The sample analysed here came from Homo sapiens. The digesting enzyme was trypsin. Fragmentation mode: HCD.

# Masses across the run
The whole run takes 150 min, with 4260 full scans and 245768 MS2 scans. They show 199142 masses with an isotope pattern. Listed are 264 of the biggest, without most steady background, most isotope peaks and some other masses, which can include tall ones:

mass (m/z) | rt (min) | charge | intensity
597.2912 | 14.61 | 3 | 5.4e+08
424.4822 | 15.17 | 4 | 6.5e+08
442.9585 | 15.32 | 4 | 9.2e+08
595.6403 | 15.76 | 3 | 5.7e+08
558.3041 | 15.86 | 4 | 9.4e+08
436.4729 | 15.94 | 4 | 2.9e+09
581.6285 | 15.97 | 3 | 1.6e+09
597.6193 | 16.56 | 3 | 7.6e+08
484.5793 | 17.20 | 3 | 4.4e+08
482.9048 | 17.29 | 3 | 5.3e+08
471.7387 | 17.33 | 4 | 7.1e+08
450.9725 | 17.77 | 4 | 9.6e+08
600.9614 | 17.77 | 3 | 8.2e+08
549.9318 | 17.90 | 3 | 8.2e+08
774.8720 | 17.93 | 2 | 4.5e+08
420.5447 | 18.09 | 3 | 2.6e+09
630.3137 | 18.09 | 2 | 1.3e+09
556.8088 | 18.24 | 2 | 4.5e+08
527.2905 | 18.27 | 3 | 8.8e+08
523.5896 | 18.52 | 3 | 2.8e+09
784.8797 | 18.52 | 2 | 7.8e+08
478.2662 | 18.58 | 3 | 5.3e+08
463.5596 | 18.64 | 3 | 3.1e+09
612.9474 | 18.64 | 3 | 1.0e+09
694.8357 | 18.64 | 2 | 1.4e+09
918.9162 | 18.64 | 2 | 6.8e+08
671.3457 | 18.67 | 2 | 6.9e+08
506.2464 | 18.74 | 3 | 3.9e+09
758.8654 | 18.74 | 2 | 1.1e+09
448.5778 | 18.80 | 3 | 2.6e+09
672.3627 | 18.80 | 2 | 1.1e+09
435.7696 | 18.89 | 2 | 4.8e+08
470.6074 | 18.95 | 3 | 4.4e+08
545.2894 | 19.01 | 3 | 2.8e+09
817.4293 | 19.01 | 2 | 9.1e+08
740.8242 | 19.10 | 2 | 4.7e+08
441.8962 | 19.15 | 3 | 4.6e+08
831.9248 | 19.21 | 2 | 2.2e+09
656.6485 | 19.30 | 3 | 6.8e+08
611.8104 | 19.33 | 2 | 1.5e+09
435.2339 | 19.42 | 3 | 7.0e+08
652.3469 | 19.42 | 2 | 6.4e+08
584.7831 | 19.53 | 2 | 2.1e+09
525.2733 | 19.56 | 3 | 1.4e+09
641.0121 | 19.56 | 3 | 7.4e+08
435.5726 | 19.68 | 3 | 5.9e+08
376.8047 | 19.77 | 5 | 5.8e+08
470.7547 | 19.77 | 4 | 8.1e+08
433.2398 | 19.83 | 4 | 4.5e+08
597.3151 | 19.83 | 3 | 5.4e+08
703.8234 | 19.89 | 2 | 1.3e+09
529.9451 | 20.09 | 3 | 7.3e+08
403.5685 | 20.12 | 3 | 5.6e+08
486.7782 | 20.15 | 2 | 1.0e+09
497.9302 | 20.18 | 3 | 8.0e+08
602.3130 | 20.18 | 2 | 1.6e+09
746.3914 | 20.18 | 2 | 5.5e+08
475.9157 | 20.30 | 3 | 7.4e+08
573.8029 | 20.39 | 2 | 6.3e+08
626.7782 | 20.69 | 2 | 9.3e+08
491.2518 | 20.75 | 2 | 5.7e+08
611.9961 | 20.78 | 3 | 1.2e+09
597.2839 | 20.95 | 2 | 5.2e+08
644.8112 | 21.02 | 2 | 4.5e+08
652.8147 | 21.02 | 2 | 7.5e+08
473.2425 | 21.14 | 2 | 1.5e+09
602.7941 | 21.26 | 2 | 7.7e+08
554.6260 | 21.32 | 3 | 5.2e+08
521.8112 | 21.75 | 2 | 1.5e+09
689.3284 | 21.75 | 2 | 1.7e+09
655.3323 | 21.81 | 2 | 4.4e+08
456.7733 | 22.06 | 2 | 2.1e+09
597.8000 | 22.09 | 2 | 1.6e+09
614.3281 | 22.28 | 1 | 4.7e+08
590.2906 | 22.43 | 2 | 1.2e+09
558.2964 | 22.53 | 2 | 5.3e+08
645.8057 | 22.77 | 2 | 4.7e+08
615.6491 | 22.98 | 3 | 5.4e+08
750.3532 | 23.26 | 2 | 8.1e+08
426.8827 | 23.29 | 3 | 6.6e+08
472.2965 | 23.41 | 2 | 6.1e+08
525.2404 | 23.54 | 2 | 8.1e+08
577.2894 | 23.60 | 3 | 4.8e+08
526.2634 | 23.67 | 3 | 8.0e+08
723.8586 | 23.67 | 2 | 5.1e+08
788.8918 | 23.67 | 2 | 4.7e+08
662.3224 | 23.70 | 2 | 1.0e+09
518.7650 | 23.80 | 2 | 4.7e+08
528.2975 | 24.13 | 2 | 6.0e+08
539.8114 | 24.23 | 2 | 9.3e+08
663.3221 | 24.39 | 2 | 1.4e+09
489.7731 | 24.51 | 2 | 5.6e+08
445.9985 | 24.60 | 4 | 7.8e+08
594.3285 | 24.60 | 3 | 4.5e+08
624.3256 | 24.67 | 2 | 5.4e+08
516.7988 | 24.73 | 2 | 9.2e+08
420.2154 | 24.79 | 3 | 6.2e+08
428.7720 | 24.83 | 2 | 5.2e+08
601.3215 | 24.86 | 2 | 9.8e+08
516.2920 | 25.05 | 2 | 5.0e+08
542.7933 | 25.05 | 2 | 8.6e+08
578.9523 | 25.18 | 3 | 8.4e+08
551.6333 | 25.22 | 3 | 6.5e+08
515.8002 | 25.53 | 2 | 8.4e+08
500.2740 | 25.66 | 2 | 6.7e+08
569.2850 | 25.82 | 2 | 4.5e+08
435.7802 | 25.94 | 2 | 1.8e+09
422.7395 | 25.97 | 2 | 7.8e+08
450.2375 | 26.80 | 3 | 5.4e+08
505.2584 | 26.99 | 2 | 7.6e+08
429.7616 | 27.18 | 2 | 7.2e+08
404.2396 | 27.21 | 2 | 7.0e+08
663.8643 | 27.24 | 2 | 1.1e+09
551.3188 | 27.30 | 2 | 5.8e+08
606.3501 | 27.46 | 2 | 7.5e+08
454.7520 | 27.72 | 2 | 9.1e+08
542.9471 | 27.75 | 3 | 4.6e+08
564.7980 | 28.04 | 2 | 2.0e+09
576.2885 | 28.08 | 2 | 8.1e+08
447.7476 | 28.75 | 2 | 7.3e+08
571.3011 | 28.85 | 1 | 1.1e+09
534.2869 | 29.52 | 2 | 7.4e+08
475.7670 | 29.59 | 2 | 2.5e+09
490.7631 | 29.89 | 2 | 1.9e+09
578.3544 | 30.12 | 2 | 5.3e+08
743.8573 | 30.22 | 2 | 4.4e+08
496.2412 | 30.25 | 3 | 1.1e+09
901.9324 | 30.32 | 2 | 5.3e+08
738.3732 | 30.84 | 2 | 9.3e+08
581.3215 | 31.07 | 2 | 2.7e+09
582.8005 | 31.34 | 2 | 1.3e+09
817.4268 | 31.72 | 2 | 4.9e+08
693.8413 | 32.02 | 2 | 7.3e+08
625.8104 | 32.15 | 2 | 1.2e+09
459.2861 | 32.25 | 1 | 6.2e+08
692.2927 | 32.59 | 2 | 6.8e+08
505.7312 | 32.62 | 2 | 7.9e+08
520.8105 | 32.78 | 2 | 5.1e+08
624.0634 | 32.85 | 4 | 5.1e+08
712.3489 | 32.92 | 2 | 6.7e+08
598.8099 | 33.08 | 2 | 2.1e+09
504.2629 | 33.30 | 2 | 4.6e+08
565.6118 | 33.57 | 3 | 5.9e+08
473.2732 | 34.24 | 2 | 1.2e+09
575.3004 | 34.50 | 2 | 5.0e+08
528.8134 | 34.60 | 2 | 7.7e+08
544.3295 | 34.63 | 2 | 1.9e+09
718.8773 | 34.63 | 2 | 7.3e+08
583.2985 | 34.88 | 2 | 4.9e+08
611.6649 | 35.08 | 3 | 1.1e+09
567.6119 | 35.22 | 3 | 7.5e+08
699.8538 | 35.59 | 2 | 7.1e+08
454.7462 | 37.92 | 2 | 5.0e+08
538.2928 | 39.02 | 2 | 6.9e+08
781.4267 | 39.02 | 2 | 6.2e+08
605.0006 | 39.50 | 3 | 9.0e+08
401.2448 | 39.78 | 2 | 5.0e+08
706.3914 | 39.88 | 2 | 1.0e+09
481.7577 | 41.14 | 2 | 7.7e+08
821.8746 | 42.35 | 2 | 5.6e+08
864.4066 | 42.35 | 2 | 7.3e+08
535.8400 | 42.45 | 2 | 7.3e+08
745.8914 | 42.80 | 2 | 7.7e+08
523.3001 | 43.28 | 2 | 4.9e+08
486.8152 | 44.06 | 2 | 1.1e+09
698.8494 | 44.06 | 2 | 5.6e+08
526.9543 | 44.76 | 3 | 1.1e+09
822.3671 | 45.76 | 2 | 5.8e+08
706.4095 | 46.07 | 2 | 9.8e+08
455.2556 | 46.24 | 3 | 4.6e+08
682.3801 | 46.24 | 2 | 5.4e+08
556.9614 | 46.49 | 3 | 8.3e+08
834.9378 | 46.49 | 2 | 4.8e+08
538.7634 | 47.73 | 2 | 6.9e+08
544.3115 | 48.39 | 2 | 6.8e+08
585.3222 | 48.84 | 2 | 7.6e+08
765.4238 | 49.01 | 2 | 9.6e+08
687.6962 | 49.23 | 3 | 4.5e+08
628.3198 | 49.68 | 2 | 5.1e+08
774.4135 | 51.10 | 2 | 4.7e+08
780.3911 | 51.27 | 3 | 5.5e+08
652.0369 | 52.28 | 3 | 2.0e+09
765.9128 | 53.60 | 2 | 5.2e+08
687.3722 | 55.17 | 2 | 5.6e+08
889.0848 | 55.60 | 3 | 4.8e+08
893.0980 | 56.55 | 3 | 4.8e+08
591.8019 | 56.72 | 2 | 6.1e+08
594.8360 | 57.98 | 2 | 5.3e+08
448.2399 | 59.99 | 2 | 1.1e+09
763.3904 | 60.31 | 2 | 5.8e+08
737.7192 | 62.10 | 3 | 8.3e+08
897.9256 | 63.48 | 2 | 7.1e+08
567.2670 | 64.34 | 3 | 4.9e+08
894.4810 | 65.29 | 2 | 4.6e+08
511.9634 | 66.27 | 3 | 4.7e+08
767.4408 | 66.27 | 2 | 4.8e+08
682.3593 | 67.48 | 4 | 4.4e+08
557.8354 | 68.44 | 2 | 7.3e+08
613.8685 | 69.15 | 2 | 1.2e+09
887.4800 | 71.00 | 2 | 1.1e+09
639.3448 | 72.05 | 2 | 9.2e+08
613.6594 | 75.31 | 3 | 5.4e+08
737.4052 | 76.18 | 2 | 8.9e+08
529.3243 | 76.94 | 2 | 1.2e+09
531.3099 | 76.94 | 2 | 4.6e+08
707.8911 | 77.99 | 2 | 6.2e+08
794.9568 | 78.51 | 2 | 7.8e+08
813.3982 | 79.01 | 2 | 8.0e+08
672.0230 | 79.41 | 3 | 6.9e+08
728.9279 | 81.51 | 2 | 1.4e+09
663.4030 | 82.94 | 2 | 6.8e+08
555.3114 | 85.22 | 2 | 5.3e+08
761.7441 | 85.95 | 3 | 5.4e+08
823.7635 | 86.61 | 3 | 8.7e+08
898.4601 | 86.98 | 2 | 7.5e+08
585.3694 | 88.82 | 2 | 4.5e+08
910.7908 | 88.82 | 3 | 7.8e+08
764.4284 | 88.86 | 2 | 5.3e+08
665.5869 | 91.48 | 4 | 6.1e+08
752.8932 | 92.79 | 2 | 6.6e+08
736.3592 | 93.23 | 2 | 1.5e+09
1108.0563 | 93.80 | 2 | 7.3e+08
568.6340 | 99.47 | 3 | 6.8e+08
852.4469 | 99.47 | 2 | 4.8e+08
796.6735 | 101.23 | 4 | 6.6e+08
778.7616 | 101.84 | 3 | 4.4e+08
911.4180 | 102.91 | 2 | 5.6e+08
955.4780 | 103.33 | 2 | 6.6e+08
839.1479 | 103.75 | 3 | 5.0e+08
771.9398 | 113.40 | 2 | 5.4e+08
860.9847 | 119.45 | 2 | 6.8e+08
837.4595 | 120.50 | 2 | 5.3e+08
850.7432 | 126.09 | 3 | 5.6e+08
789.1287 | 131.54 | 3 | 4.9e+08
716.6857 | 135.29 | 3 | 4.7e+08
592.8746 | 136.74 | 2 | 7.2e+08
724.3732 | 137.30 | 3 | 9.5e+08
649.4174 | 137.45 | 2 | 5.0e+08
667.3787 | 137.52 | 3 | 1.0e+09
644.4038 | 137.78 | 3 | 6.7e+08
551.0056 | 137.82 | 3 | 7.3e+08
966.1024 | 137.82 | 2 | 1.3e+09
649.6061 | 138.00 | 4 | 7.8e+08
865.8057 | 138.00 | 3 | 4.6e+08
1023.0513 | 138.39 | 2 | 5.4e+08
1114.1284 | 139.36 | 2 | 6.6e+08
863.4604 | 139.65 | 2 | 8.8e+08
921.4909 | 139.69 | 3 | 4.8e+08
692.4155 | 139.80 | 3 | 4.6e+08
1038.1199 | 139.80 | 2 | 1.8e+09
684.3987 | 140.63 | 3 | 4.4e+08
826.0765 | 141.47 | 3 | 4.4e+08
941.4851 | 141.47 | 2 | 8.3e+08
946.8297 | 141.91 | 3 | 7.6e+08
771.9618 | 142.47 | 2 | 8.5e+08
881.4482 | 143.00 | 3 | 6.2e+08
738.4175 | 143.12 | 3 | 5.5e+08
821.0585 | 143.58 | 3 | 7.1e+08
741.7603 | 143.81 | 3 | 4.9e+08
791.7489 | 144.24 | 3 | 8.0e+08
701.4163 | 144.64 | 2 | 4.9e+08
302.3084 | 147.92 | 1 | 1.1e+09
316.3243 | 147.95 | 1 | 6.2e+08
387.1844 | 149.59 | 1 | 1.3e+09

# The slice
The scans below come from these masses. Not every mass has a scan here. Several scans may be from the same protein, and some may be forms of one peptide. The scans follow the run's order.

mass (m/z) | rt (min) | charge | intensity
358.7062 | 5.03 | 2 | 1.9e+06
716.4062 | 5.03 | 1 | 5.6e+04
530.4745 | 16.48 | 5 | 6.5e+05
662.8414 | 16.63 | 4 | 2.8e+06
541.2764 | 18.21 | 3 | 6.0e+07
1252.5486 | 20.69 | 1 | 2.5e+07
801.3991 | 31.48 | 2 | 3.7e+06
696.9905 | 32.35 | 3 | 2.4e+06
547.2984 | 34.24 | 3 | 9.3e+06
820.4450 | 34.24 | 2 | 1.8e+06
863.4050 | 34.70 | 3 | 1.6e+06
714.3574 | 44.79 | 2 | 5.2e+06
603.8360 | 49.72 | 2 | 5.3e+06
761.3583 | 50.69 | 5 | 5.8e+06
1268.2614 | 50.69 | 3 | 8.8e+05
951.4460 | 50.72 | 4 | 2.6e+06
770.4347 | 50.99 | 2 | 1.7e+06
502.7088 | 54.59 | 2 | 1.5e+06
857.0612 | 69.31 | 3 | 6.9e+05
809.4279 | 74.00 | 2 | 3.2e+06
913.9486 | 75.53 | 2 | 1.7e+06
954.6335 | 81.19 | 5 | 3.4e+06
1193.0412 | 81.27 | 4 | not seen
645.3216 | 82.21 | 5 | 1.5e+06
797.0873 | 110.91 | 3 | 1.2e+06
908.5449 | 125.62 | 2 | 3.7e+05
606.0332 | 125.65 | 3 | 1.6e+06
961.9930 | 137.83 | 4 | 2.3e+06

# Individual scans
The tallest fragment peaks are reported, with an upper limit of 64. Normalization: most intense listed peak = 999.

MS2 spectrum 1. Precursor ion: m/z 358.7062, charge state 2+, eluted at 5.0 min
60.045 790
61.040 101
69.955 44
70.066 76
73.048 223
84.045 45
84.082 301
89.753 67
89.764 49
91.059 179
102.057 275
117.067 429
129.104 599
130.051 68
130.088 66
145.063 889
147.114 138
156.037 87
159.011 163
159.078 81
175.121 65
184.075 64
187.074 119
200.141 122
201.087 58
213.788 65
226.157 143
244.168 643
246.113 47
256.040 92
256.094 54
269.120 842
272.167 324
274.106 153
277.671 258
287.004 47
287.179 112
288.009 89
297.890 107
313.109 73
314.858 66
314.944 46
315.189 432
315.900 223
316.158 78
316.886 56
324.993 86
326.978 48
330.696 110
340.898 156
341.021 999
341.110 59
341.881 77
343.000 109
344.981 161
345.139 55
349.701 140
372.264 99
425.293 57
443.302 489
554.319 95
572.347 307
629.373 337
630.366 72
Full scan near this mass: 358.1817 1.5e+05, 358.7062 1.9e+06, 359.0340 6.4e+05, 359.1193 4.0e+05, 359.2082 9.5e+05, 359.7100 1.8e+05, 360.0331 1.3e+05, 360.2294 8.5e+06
Peptide: SGEAKPK (confidence 99%)
Protein: Histone H1.4 (H1-4, P10412) (or a close relative)
Peak assignments: 147.11 -> y1 +K, 244.17 -> y2 +P, 372.26 -> y3 +K, 443.30 -> y4 +A, 572.35 -> y5 +E, 629.37 -> y6 +G, 315.19 -> y6²⁺, 145.06 -> b2 +SG, 274.11 -> b3 +E, 129.10 -> y1-H2O, 130.09 -> y1-NH3, 226.16 -> y2-H2O, 425.29 -> y4-H2O, 277.67 -> y5-H2O²⁺, 256.09 -> b3-H2O, 60.05 -> a1, 117.07 -> a2, 246.11 -> a3, 349.70 -> prec-H2O²⁺, 159.08 -> int(GE-CO), 187.07 -> int(GE), 200.14 -> int(AK), 70.07 -> immonium P, 84.05 -> immonium E-H2O, 84.08 -> immonium K-NH3, 102.06 -> immonium E

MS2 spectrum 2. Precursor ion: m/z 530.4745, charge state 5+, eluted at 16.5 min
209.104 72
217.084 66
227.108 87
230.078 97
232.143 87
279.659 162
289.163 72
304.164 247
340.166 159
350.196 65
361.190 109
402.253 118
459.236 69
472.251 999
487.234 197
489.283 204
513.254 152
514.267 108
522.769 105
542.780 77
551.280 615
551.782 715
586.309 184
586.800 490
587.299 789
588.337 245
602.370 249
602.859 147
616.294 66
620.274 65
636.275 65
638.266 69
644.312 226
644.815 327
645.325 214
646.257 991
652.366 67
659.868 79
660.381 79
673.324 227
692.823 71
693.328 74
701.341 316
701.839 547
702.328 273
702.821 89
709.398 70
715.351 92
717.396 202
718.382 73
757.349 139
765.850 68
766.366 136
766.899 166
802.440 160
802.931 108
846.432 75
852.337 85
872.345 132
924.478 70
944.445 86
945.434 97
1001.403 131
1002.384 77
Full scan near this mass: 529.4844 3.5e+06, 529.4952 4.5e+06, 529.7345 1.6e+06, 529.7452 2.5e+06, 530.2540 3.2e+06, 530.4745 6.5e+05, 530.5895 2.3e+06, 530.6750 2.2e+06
Peptide: KSQGAGSGQDEADVDPQRPPRPEVK (confidence 90%)
Protein: Doublecortin domain-containing protein 2 (DCDC2, Q9UHG0)
Peak assignments: 659.87 -> y11²⁺, 709.40 -> y12²⁺ +V, 766.90 -> y13²⁺ +D, 802.44 -> y14²⁺ +A, 924.48 -> y16²⁺ +DE, 472.25 -> b5, 616.29 -> b7 +GS, 673.32 -> b8 +G

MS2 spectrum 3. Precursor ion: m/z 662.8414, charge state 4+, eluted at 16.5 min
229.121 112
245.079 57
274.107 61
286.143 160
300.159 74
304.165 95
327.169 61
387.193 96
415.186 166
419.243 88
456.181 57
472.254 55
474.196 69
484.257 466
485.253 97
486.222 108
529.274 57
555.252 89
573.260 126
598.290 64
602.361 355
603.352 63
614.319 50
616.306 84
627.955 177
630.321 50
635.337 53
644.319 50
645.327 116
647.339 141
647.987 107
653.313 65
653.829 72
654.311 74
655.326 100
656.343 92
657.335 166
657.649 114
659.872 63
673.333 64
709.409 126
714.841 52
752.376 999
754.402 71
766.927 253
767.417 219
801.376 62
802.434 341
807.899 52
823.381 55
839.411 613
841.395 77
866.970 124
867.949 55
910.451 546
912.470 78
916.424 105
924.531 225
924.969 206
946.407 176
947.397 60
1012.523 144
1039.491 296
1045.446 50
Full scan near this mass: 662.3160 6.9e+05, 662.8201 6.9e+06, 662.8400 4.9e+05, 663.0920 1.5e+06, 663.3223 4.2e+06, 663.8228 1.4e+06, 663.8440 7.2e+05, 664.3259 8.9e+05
Same neutral mass as scan 2, at another charge and at about the same time. The peaks in common include scan 2's b5, b7, b8, y11²⁺, y12²⁺ and y14²⁺.
Peptide: KSQGAGSGQDEADVDPQRPPRPEVK (confidence 90%)
Protein: Doublecortin domain-containing protein 2 (DCDC2, Q9UHG0)
Peak assignments: 602.36 -> y10²⁺, 659.87 -> y11²⁺ +D, 709.41 -> y12²⁺ +V, 766.93 -> y13²⁺ +D, 802.43 -> y14²⁺ +A, 866.97 -> y15²⁺ +E, 472.25 -> b5, 529.27 -> b6 +G, 616.31 -> b7 +S, 673.33 -> b8 +G, 801.38 -> b9 +Q, 916.42 -> b10 +D, 1045.45 -> b11 +E, 327.17 -> b3-NH3, 598.29 -> b7-H2O, 655.33 -> b8-H2O
Another precursor seems to contribute: ADVEASPGNPPDR/2 at m/z 662.82, with 286.14 -> b3, 415.19 -> b4, 484.26 -> y4, 486.22 -> b5, 573.26 -> b6, 752.38 -> y7, 839.41 -> y8, 910.45 -> y9, 1039.49 -> y10

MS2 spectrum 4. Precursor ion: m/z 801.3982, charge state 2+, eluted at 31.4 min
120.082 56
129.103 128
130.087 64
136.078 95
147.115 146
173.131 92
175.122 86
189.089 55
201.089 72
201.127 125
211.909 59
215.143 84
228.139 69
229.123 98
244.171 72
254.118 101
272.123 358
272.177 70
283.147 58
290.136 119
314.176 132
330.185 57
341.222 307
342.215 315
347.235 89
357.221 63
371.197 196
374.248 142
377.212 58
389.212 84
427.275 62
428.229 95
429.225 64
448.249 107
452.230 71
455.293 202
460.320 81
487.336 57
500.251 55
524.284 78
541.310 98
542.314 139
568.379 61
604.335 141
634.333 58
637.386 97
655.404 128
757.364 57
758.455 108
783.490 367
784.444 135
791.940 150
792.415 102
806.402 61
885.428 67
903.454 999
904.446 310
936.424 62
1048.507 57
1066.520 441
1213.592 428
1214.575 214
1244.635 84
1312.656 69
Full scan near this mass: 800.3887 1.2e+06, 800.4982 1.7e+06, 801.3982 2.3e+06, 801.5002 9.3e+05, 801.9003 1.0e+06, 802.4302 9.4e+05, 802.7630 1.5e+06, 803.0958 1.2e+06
Peptide: unassigned

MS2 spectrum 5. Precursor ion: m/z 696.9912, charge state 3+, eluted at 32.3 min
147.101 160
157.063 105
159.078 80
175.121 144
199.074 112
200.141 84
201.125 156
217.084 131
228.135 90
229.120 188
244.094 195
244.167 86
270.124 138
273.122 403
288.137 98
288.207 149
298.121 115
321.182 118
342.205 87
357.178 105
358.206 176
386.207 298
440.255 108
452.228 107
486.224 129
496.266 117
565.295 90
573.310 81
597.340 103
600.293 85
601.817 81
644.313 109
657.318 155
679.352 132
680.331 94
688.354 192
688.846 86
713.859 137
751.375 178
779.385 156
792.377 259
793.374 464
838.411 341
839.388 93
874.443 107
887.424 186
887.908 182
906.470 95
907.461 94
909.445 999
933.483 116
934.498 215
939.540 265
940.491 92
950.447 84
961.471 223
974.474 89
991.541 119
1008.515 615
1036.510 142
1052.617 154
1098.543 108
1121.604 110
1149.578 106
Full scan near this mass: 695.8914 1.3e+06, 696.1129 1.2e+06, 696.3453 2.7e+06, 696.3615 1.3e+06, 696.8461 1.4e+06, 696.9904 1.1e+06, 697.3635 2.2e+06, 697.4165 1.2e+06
Peptide: EWSEMINTHSAEEQEIR (confidence 90%)
Protein: 1-phosphatidylinositol 4,5-bisphosphate phosphodiesterase beta-4 (PLCB4, Q15147)
Peak assignments: 175.12 -> y1 +R, 288.21 -> y2 +I, 874.44 -> y7, 961.47 -> y8 +S, 1098.54 -> y9 +H, 600.29 -> y10²⁺ +T, 657.32 -> y11²⁺ +N, 713.86 -> y12²⁺ +I, 779.39 -> y13²⁺ +M, 887.42 -> y15²⁺ +SE, 298.12 -> b2-H2O, 288.14 -> a2

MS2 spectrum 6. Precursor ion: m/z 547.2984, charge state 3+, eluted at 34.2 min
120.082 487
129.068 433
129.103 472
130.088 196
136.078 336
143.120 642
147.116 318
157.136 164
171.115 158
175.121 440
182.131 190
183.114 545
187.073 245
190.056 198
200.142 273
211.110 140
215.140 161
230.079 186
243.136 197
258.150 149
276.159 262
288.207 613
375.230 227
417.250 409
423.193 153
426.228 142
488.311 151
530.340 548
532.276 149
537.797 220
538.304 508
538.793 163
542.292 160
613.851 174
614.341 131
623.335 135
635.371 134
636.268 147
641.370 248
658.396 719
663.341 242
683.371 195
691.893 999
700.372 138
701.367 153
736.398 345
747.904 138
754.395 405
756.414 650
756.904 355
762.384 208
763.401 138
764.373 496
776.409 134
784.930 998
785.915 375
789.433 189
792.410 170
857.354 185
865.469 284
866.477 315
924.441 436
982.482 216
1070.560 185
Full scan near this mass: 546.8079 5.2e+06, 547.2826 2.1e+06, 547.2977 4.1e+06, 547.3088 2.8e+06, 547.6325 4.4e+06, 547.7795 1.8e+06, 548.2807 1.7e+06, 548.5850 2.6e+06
Peptide: AGEGVRPSPMQLELR (confidence 99%)
Protein: Pyridoxal kinase (PDXK, O00764)
Peak assignments: 175.12 -> y1 +R, 288.21 -> y2 +L, 417.25 -> y3 +E, 530.34 -> y4 +L, 658.40 -> y5 +Q, 789.43 -> y6 +M, 613.85 -> y10²⁺, 691.89 -> y12²⁺ +GV, 756.41 -> y13²⁺ +E, 784.93 -> y14²⁺ +G, 129.07 -> b2 +AG, 754.40 -> b8, 426.23 -> b9²⁺ +P, 982.48 -> b10 +M, 641.37 -> y5-NH3, 683.37 -> y12-NH3²⁺, 747.90 -> y13-NH3²⁺, 776.41 -> y14-NH3²⁺

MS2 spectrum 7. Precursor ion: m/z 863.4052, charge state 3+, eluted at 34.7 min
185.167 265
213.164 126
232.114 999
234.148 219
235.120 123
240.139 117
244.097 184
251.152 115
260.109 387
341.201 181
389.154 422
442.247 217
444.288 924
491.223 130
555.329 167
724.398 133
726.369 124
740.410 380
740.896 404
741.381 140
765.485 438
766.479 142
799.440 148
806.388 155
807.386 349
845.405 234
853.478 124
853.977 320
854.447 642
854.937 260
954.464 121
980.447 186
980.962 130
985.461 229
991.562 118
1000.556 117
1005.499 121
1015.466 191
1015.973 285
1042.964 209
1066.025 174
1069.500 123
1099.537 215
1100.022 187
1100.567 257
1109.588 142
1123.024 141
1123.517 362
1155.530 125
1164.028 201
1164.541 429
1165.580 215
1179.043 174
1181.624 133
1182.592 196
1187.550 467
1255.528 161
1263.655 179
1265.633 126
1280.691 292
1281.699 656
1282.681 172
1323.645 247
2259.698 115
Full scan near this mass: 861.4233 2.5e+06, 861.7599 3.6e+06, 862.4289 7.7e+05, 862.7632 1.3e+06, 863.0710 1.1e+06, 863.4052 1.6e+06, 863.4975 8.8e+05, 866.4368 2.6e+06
Peptide: C(+57.02)VELDC(+57.02)WDGKGEDQEPIITHGK at M+2 (confidence 90%)
Protein: 1-phosphatidylinositol 4,5-bisphosphate phosphodiesterase beta-4 (PLCB4, Q15147)
Peak assignments: 442.25 -> y4, 555.33 -> y5 +I, 1323.65 -> y12, 726.37 -> y13²⁺ +K, 985.46 -> y17²⁺, 1042.96 -> y18²⁺ +D, 1164.03 -> y20²⁺ +EL, 260.11 -> b2 +C(+57.02)V, 389.15 -> b3 +E, 1155.53 -> y20-NH3²⁺, 232.11 -> a2

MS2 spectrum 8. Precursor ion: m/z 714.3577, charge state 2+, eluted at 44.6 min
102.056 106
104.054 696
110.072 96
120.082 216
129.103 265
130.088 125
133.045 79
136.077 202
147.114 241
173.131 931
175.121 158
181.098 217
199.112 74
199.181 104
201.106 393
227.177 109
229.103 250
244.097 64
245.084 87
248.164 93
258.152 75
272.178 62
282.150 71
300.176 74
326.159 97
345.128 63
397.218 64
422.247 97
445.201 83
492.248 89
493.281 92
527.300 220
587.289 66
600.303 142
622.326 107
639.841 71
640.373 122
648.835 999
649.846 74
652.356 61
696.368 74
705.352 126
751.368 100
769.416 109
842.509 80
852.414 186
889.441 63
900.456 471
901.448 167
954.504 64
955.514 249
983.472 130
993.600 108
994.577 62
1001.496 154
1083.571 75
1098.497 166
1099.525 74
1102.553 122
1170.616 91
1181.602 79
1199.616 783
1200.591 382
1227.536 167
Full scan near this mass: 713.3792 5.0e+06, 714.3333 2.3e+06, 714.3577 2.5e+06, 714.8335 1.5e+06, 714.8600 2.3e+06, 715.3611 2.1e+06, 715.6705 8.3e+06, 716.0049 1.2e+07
Peptide: MPPTTPSSSFFTK (confidence 99%)
Protein: Gamma-interferon-inducible protein 16 (IFI16, Q16666)
Peak assignments: 147.11 -> y1 +K, 248.16 -> y2 +T, 900.46 -> y8, 1001.50 -> y9 +T, 1102.55 -> y10 +T, 1199.62 -> y11 +P, 600.30 -> y11²⁺, 648.84 -> y12²⁺ +P, 229.10 -> b2 +MP, 326.16 -> b3 +P, 129.10 -> y1-H2O, 130.09 -> y1-NH3, 492.25 -> y9-H2O²⁺, 1181.60 -> y11-H2O, 201.11 -> a2, 705.35 -> prec-H2O²⁺, 104.05 -> immonium M, 120.08 -> immonium F

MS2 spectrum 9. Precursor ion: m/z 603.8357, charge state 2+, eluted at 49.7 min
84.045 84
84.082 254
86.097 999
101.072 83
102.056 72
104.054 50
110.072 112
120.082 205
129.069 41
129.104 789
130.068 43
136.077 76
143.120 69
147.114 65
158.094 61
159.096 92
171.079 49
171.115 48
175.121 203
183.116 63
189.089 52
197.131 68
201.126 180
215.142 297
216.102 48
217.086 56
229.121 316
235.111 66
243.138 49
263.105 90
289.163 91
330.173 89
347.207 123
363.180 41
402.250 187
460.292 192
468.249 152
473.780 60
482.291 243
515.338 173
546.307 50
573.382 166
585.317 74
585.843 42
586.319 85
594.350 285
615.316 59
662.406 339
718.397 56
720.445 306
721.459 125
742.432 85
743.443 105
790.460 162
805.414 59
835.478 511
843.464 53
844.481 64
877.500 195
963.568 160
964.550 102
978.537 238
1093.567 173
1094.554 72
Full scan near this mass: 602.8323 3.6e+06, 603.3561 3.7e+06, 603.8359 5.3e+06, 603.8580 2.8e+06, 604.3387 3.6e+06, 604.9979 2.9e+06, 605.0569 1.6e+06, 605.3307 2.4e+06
Peptide: IDTSQFILNR (confidence 99%)
Protein: Mitochondrial import inner membrane translocase subunit Tim8 A (TIMM8A, O60220)
Peak assignments: 175.12 -> y1 +R, 289.16 -> y2 +N, 402.25 -> y3 +L, 515.34 -> y4 +I, 662.41 -> y5 +F, 790.46 -> y6 +Q, 877.50 -> y7 +S, 978.54 -> y8 +T, 1093.57 -> y9 +D, 229.12 -> b2 +ID, 330.17 -> b3 +T, 805.41 -> b7, 158.09 -> y1-NH3, 201.13 -> a2, 84.05 -> immonium Q-NH3, 86.10 -> immonium L/I, 101.07 -> immonium Q, 120.08 -> immonium F

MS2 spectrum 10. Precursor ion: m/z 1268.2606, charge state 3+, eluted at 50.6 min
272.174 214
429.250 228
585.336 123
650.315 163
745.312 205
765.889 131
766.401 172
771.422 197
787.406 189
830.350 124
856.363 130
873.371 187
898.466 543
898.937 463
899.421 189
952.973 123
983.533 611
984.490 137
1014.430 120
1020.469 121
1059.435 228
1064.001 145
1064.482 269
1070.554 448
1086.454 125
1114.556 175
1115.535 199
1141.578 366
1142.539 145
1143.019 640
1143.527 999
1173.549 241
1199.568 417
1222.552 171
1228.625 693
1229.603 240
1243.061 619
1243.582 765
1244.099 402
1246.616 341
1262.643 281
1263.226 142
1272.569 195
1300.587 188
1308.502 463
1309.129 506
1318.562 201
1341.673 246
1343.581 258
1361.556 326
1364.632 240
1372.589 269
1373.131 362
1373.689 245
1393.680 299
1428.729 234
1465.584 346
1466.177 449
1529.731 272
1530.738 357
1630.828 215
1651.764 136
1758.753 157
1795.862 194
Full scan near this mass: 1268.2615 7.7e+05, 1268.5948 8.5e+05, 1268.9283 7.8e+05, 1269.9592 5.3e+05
Peptide: ASQGGTNEQWQMSLGTSEDHQHFTC(+57.02)TIWRPQGK (confidence 90%)
Protein: Myeloid-derived growth factor (MYDGF, Q969H8)
Peak assignments: 429.25 -> y4, 585.34 -> y5 +R, 771.42 -> y6 +W, 1246.62 -> y10, 1393.68 -> y11 +F, 1530.74 -> y12 +H, 765.89 -> y12²⁺, 1795.86 -> y14 +HQ, 1020.47 -> y16²⁺ +ED, 1064.00 -> y17²⁺ +S, 1143.02 -> y19²⁺ +GT, 1199.57 -> y20²⁺ +L, 1529.73 -> y25²⁺, 745.31 -> b8, 873.37 -> b9 +Q, 1059.44 -> b10 +W, 1318.56 -> b12 +QM, 1228.63 -> y10-H2O, 1229.60 -> y10-NH3, 1143.53 -> y19²⁺ 13C

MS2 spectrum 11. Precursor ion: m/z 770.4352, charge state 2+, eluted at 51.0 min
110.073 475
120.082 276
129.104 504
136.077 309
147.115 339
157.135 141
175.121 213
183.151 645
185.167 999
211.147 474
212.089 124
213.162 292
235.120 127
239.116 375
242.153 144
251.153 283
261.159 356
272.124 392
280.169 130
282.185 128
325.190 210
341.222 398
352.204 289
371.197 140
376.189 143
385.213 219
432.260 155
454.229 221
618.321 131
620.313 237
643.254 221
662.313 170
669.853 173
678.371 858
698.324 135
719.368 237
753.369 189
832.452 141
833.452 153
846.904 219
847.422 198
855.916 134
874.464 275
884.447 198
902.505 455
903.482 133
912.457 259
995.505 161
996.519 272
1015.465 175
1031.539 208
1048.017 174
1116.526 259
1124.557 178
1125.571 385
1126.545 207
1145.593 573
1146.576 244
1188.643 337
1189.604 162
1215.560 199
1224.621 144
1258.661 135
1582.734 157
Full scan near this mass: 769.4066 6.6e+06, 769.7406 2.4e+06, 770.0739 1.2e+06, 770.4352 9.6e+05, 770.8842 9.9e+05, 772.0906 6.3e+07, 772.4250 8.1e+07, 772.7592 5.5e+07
Peptide: LAPLNEGGTAELLNK (confidence 99%)
Protein: Leucine zipper transcription factor-like protein 1 (LZTFL1, Q9NQ48)
Peak assignments: 147.12 -> y1 +K, 261.16 -> y2 +N, 902.51 -> y9, 1031.54 -> y10 +E, 1145.59 -> y11 +N, 678.37 -> y13²⁺ +PL, 282.19 -> b3 +LAP, 129.10 -> y1-H2O, 669.85 -> y13-NH3²⁺, 157.14 -> a2

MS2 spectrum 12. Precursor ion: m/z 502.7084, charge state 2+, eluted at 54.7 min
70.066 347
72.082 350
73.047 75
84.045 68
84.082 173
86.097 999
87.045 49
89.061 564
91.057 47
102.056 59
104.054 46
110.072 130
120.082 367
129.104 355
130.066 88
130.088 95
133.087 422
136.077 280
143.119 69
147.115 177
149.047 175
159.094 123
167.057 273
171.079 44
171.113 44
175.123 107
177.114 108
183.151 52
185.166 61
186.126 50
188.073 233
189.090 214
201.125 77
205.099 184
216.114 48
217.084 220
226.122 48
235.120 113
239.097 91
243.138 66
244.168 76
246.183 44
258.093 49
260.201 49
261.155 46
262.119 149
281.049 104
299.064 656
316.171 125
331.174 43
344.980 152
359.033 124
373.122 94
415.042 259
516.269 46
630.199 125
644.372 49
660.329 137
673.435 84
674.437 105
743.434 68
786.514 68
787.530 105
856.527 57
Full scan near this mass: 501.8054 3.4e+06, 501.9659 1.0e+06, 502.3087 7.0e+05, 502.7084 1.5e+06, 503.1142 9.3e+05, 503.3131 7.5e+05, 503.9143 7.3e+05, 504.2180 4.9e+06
Peptide: C(+57.02)PDPC(+57.02)IGW (confidence 70%)
Protein: Acid ceramidase (ASAH1, Q13510), if the peptide is right
Peak assignments: 205.10 -> y1 +W, 262.12 -> y2 +G, 258.09 -> b2 +C(+57.02)P, 373.12 -> b3 +D, 630.20 -> b5 +PC(+57.02), 70.07 -> immonium P, 86.10 -> immonium L/I, 159.09 -> immonium W

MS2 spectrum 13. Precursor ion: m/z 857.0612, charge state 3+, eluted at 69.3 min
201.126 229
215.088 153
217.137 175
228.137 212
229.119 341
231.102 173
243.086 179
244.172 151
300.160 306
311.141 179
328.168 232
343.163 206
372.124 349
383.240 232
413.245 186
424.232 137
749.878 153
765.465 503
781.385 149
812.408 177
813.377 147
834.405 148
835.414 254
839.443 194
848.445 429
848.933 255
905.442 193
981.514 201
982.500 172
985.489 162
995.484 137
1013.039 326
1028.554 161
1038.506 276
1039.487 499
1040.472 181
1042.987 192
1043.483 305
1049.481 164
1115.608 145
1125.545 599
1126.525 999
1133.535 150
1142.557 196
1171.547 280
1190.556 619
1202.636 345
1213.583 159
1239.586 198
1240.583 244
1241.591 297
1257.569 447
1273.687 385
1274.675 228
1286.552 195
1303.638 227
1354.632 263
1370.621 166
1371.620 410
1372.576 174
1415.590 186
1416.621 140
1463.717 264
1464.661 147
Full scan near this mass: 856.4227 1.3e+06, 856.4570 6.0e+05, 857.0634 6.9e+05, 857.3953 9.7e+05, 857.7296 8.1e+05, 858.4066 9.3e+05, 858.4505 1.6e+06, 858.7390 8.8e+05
Peptide: C(+39.99)VELDC(+57.02)WDGKGEDQEPIITHGK (confidence 40%)
Protein: 1-phosphatidylinositol 4,5-bisphosphate phosphodiesterase beta-4 (PLCB4, Q15147), if the peptide is right
Peak assignments: 765.47 -> y7, 383.24 -> y7²⁺, 812.41 -> y15²⁺, 905.44 -> y16²⁺ +W, 1042.99 -> y18²⁺ +DC(+57.02), 1213.58 -> y21²⁺ +VEL, 243.09 -> b2 +C(+39.99)V, 372.12 -> b3 +E, 424.23 -> y4-H2O, 215.09 -> a2, 1043.48 -> y18²⁺ 13C

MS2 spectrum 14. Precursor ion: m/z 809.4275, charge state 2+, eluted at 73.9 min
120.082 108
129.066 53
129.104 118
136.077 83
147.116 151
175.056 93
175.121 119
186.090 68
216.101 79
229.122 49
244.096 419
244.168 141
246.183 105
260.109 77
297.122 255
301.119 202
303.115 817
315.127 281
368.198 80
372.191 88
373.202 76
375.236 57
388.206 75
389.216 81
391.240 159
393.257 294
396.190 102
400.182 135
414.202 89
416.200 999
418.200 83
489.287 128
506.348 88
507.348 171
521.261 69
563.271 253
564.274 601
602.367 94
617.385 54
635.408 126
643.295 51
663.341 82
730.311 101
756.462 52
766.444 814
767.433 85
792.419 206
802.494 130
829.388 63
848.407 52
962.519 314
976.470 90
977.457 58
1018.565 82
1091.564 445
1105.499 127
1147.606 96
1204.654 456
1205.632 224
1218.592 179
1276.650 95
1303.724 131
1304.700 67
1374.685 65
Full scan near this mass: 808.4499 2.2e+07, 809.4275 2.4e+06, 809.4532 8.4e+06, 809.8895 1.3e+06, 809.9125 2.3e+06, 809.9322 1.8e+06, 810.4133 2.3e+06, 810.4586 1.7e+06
Peptide: EGQVLEC(+57.02)SLINSIR (confidence 99%)
Protein: 1-phosphatidylinositol 4,5-bisphosphate phosphodiesterase beta-4 (PLCB4, Q15147)
Peak assignments: 175.12 -> y1 +R, 375.24 -> y3 +SI, 489.29 -> y4 +N, 602.37 -> y5 +I, 802.49 -> y7 +SL, 962.52 -> y8 +C(+57.02), 1091.56 -> y9 +E, 1204.65 -> y10 +L, 1303.72 -> y11 +V, 315.13 -> b3 +EGQ, 414.20 -> b4 +V, 297.12 -> b3-H2O, 396.19 -> b4-H2O
Another precursor seems to contribute: NEGVIEFVSYSDMK/2 at m/z 809.39, with 147.12 -> y1, 244.10 -> b2, 301.12 -> b3, 730.31 -> y6, 829.39 -> y7, 1105.50 -> y9, 1218.59 -> y10, 1374.69 -> y12

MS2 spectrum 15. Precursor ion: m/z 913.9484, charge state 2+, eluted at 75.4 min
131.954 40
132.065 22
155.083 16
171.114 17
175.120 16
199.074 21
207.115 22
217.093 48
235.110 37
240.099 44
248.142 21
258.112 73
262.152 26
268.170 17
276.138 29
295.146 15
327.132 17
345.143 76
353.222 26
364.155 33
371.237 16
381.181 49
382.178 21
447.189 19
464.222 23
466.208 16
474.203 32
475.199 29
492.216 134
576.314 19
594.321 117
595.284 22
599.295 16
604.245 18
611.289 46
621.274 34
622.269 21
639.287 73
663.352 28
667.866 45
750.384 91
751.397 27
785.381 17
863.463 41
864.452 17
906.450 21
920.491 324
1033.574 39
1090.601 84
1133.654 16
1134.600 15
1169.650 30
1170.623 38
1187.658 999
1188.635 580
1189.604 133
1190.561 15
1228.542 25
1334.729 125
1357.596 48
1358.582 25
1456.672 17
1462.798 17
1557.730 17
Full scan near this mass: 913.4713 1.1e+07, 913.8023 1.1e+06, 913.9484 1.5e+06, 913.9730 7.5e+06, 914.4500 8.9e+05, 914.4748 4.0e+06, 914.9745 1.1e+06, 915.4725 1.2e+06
Peptide: GLVTVEDEQAWMASYK (confidence 90%)
Protein: 1-phosphatidylinositol 4,5-bisphosphate phosphodiesterase beta-4 (PLCB4, Q15147)
Peak assignments: 599.30 -> y5, 1228.54 -> y10, 1357.60 -> y11 +E, 171.11 -> b2 +GL, 353.22 -> b4-H2O

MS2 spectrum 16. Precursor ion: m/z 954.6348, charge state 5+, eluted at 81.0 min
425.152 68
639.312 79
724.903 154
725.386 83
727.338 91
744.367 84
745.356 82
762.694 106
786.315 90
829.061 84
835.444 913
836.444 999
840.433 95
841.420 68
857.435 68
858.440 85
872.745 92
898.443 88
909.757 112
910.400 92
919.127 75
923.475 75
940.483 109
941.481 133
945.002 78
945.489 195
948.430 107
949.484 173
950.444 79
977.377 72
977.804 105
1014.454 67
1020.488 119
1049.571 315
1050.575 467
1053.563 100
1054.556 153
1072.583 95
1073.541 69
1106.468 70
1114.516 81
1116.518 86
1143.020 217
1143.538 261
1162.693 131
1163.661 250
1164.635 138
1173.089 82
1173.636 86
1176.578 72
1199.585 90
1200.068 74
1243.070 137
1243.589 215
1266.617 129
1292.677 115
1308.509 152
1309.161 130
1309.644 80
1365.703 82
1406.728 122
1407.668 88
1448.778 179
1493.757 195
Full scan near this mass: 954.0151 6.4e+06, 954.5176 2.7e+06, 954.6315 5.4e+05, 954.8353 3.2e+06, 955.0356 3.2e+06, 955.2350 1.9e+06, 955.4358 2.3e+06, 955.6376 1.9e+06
Compared with scan 10, the neutral mass is about 966.38 Da heavier. Recurring here: scan 10's y16²⁺, y19²⁺ and y20²⁺.
Peptide: YTC(+57.02)MFTYASQGGTNEQWQMSLGTSEDHQHFTC(+57.02)TIWRPQGK (confidence 60%)
Protein: Myeloid-derived growth factor (MYDGF, Q969H8), if the peptide is right
Peak assignments: 898.44 -> y14²⁺, 1020.49 -> y16²⁺ +ED, 1114.52 -> y18²⁺ +TS, 1143.02 -> y19²⁺ +G, 1199.59 -> y20²⁺ +L, 1243.07 -> y21²⁺ +S, 829.06 -> y21³⁺, 872.75 -> y22³⁺ +M, 425.15 -> b3 +YTC(+57.02)

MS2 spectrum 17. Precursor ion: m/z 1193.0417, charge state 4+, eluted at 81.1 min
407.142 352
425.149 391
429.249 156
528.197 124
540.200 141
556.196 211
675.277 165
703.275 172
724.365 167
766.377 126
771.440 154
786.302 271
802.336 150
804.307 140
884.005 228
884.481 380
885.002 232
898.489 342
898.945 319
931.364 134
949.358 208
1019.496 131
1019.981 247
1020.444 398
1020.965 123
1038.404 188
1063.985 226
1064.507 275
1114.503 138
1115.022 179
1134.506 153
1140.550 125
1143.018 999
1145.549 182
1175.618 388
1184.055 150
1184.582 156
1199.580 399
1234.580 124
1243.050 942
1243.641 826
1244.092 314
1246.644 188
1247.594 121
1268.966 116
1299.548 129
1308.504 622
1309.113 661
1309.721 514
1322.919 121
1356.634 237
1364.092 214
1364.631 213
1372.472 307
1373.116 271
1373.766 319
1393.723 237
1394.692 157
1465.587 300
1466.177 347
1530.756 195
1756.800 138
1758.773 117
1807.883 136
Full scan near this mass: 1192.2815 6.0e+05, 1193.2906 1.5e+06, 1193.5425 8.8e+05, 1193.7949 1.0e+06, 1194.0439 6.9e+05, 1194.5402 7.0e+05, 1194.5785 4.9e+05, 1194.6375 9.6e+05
Against scan 10, this peptide measures about 966.38 Da heavier. Shared peaks include scan 10's y4, y6, y12, y17²⁺, y19²⁺ and y20²⁺.
Peptide: YTC(+57.02)MFTYASQGGTNEQWQMSLGTSEDHQHFTC(+57.02)TIWRPQGK (confidence 90%)
Protein: Myeloid-derived growth factor (MYDGF, Q969H8)
Peak assignments: 429.25 -> y4, 771.44 -> y6 +WR, 1246.64 -> y10, 1393.72 -> y11 +F, 1530.76 -> y12 +H, 1063.99 -> y17²⁺, 1114.50 -> y18²⁺ +T, 1143.02 -> y19²⁺ +G, 1199.58 -> y20²⁺ +L, 1758.77 -> y30²⁺, 425.15 -> b3 +YTC(+57.02), 556.20 -> b4 +M, 804.31 -> b6 +FT, 1038.40 -> b8 +YA, 1134.51 -> y19-NH3²⁺, 1234.58 -> y21-NH3²⁺, 407.14 -> b3-H2O, 786.30 -> b6-H2O, 949.36 -> b7-H2O, 528.20 -> a4

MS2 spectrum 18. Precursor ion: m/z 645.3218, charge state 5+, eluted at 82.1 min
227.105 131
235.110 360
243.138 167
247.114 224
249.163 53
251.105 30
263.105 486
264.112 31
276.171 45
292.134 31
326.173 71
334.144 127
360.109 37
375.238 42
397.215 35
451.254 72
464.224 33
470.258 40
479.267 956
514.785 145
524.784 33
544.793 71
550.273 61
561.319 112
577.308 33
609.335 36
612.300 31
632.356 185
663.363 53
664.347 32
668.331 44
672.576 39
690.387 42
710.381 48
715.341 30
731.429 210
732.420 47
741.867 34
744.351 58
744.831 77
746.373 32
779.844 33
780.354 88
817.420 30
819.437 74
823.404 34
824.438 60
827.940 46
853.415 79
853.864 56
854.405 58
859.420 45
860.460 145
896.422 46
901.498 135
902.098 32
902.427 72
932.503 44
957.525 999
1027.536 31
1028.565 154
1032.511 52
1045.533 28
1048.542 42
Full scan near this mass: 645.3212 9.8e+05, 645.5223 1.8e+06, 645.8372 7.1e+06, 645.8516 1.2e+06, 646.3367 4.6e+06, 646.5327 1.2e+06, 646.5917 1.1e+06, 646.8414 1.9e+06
Peptide: LELYQEMDHPLAHYFISSSHNTYLTGR (confidence 90%)
Protein: 1-phosphatidylinositol 4,5-bisphosphate phosphodiesterase beta-4 (PLCB4, Q15147)
Peak assignments: 609.34 -> y5, 710.38 -> y6 +T, 824.44 -> y7 +N, 668.33 -> y12²⁺, 741.87 -> y13²⁺ +F, 823.40 -> y14²⁺ +Y, 1032.51 -> y18²⁺, 859.42 -> y22³⁺, 902.10 -> y23³⁺ +Q, 243.14 -> b2 +LE, 780.35 -> b13-H2O²⁺, 902.43 -> y23³⁺ 13C

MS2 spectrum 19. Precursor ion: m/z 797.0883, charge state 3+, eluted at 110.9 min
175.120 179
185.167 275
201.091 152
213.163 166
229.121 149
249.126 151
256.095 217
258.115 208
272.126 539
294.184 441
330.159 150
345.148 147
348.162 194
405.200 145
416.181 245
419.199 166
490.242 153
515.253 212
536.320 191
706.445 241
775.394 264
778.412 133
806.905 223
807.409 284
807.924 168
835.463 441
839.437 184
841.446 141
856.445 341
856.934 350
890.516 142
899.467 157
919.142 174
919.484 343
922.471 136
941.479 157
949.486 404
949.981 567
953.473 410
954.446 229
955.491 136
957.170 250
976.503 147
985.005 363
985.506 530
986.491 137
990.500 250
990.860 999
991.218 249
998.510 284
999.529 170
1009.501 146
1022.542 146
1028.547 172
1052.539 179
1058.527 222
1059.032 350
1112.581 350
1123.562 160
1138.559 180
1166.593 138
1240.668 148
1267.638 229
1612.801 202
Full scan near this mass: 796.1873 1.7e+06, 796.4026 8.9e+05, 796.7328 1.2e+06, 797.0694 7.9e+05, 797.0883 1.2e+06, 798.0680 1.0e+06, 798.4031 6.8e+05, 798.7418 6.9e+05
Peptide: unassigned

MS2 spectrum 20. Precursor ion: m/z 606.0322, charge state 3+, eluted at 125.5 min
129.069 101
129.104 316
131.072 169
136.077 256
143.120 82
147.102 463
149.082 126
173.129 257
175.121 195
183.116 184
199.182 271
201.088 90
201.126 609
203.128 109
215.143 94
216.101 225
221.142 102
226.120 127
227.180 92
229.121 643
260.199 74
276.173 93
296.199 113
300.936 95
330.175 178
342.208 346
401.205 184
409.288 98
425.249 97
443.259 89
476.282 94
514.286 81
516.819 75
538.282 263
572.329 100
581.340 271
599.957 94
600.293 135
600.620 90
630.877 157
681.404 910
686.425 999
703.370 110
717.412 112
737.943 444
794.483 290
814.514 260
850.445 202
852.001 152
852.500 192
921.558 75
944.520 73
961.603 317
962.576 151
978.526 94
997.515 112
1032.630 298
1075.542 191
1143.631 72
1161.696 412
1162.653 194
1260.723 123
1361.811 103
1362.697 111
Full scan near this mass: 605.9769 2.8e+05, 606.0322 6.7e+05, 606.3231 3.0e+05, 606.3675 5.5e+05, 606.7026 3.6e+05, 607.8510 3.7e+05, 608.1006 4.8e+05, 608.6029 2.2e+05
Peptide: LDLITVEAFKPILSTR (confidence 99%)
Protein: Proteasome assembly chaperone 1 (PSMG1, O95456)
Peak assignments: 175.12 -> y1 +R, 276.17 -> y2 +T, 476.28 -> y4 +LS, 686.43 -> y6 +PI, 814.51 -> y7 +K, 961.60 -> y8 +F, 1032.63 -> y9 +A, 516.82 -> y9²⁺, 581.34 -> y10²⁺ +E, 630.88 -> y11²⁺ +V, 1361.81 -> y12 +T, 681.40 -> y12²⁺, 737.94 -> y13²⁺ +I, 794.48 -> y14²⁺ +L, 852.00 -> y15²⁺ +D, 229.12 -> b2 +LD, 342.21 -> b3 +L, 572.33 -> y10-H2O²⁺, 201.13 -> a2, 199.18 -> int(LI-CO), 201.09 -> int(EA), 215.14 -> int(IT), 227.18 -> int(LI), 401.21 -> int(TVEA), 852.50 -> y15²⁺ 13C

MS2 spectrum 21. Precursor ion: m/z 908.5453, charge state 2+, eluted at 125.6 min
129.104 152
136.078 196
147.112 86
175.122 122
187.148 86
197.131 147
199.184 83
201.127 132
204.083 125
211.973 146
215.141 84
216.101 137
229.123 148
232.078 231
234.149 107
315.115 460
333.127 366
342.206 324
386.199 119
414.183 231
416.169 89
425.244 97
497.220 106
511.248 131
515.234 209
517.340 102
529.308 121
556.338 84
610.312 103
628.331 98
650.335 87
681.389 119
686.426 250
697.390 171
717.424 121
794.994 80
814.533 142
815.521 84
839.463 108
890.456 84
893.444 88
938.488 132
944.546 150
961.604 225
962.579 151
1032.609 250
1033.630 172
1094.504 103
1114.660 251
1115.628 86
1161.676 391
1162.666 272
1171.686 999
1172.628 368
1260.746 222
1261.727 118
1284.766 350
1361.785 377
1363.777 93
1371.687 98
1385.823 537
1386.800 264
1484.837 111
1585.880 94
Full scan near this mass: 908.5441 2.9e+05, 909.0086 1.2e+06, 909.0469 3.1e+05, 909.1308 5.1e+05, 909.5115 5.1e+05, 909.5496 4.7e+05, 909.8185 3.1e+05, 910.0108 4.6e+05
Same neutral mass as scan 20, at another charge and at about the same time. The peaks in common include scan 20's b3, y1, y6, y7, y8, y9, y12 and y12²⁺.
Peptide: LDLITVEAFKPILSTR (confidence 99%)
Protein: Proteasome assembly chaperone 1 (PSMG1, O95456)
Peak assignments: 175.12 -> y1 +R, 686.43 -> y6, 814.53 -> y7 +K, 961.60 -> y8 +F, 1032.61 -> y9 +A, 1161.68 -> y10 +E, 1260.75 -> y11 +V, 1361.79 -> y12 +T, 681.39 -> y12²⁺, 229.12 -> b2 +LD, 342.21 -> b3 +L, 556.34 -> b5 +IT, 944.55 -> y8-NH3, 201.13 -> a2

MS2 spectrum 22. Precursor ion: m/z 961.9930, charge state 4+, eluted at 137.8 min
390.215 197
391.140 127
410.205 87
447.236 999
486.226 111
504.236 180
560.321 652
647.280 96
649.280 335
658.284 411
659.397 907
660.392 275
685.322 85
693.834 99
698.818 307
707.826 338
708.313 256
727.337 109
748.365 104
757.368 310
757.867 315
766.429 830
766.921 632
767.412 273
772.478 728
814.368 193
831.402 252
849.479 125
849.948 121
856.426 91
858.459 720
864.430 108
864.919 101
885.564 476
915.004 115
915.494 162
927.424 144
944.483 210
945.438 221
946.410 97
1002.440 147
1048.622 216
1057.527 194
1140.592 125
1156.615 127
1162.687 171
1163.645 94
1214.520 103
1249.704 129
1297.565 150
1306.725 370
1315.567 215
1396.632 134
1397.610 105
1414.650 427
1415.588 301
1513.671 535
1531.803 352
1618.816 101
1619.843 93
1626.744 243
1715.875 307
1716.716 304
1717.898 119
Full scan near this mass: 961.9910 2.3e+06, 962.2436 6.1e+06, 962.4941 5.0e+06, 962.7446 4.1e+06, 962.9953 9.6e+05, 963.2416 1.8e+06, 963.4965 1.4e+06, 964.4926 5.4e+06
Peptide: VMDMLHSMGPDTVVITSSDLPSPQGSNYLIVLGSQR (confidence 99%)
Protein: Pyridoxal kinase (PDXK, O00764)
Peak assignments: 390.22 -> y3 +SQR, 447.24 -> y4 +G, 560.32 -> y5 +L, 659.40 -> y6 +V, 772.48 -> y7 +I, 885.56 -> y8 +L, 1048.62 -> y9 +Y, 1162.69 -> y10 +N, 1249.70 -> y11 +S, 1306.73 -> y12 +G, 766.43 -> y14²⁺ +PQ, 858.46 -> y16²⁺ +PS, 915.00 -> y17²⁺ +L, 727.34 -> b6, 814.37 -> b7 +S, 1002.44 -> b9 +MG, 1214.52 -> b11 +PD, 1315.57 -> b12 +T, 658.28 -> b12²⁺, 1414.65 -> b13 +V, 707.83 -> b13²⁺, 1513.67 -> b14 +V, 757.37 -> b14²⁺, 864.43 -> b16²⁺ +IT, 849.48 -> y16-H2O²⁺, 849.95 -> y16-NH3²⁺, 1619.84 -> y31-NH3²⁺, 1297.57 -> b12-H2O, 649.28 -> b12-H2O²⁺, 1396.63 -> b13-H2O, 698.82 -> b13-H2O²⁺, 410.21 -> int(PSPQ), 757.87 -> b14²⁺ 13C

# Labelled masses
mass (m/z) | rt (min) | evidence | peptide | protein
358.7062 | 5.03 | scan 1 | SGEAKPK | H1-4 (or a close relative)
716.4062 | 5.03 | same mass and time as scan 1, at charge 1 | SGEAKPK | H1-4 (or a close relative)
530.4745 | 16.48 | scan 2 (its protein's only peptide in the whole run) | KSQGAGSGQDEADVDPQRPPRPEVK | DCDC2 (rests on one peptide)
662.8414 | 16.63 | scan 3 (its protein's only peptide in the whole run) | KSQGAGSGQDEADVDPQRPPRPEVK | DCDC2 (rests on one peptide)
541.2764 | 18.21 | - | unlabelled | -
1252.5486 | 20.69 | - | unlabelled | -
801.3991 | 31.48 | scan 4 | unlabelled | -
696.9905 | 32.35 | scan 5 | EWSEMINTHSAEEQEIR | PLCB4
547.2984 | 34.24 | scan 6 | AGEGVRPSPMQLELR | PDXK
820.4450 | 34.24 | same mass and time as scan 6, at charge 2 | AGEGVRPSPMQLELR | PDXK
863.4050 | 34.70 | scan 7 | C(+57.02)VELDC(+57.02)WDGKGEDQEPIITHGK at M+2 | PLCB4
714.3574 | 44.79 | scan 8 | MPPTTPSSSFFTK | IFI16
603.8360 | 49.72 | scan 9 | IDTSQFILNR | TIMM8A
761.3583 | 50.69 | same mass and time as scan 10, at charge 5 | ASQGGTNEQWQMSLGTSEDHQHFTC(+57.02)TIWRPQGK | MYDGF
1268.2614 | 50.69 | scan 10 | ASQGGTNEQWQMSLGTSEDHQHFTC(+57.02)TIWRPQGK | MYDGF
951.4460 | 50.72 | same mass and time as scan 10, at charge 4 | ASQGGTNEQWQMSLGTSEDHQHFTC(+57.02)TIWRPQGK | MYDGF
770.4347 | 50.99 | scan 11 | LAPLNEGGTAELLNK | LZTFL1
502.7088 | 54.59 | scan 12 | C(+57.02)PDPC(+57.02)IGW (uncertain) | ASAH1, if the peptide is right
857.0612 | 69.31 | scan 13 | C(+39.99)VELDC(+57.02)WDGKGEDQEPIITHGK (only a guess) | PLCB4, if the peptide is right
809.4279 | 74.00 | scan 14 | EGQVLEC(+57.02)SLINSIR | PLCB4
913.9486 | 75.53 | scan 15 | GLVTVEDEQAWMASYK | PLCB4
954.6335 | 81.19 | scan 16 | YTC(+57.02)MFTYASQGGTNEQWQMSLGTSEDHQHFTC(+57.02)TIWRPQGK (uncertain) | MYDGF, if the peptide is right
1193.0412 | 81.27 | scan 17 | YTC(+57.02)MFTYASQGGTNEQWQMSLGTSEDHQHFTC(+57.02)TIWRPQGK | MYDGF
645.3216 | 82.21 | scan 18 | LELYQEMDHPLAHYFISSSHNTYLTGR | PLCB4
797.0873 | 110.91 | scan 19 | unlabelled | -
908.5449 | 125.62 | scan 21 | LDLITVEAFKPILSTR | PSMG1
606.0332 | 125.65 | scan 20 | LDLITVEAFKPILSTR | PSMG1
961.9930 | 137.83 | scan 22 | VMDMLHSMGPDTVVITSSDLPSPQGSNYLIVLGSQR | PDXK

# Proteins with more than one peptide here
- Scans 5, 7, 14, 15 and 18: 5 peptides of 1-phosphatidylinositol 4,5-bisphosphate phosphodiesterase beta-4 (PLCB4, Q15147). These scans cover residues 56-69, 309-335, 356-377, 538-553 and 1023-1039 of its 1175 residues. Scan 13 may belong here too.
- Scans 6 and 22: 2 peptides of Pyridoxal kinase (PDXK, O00764). These scans cover residues 171-206 and 278-292 of its 312 residues.
- Scans 10 and 17: 2 peptides of Myeloid-derived growth factor (MYDGF, Q969H8). These scans cover residues 61-100 of its 173 residues. Scan 16 may belong here too.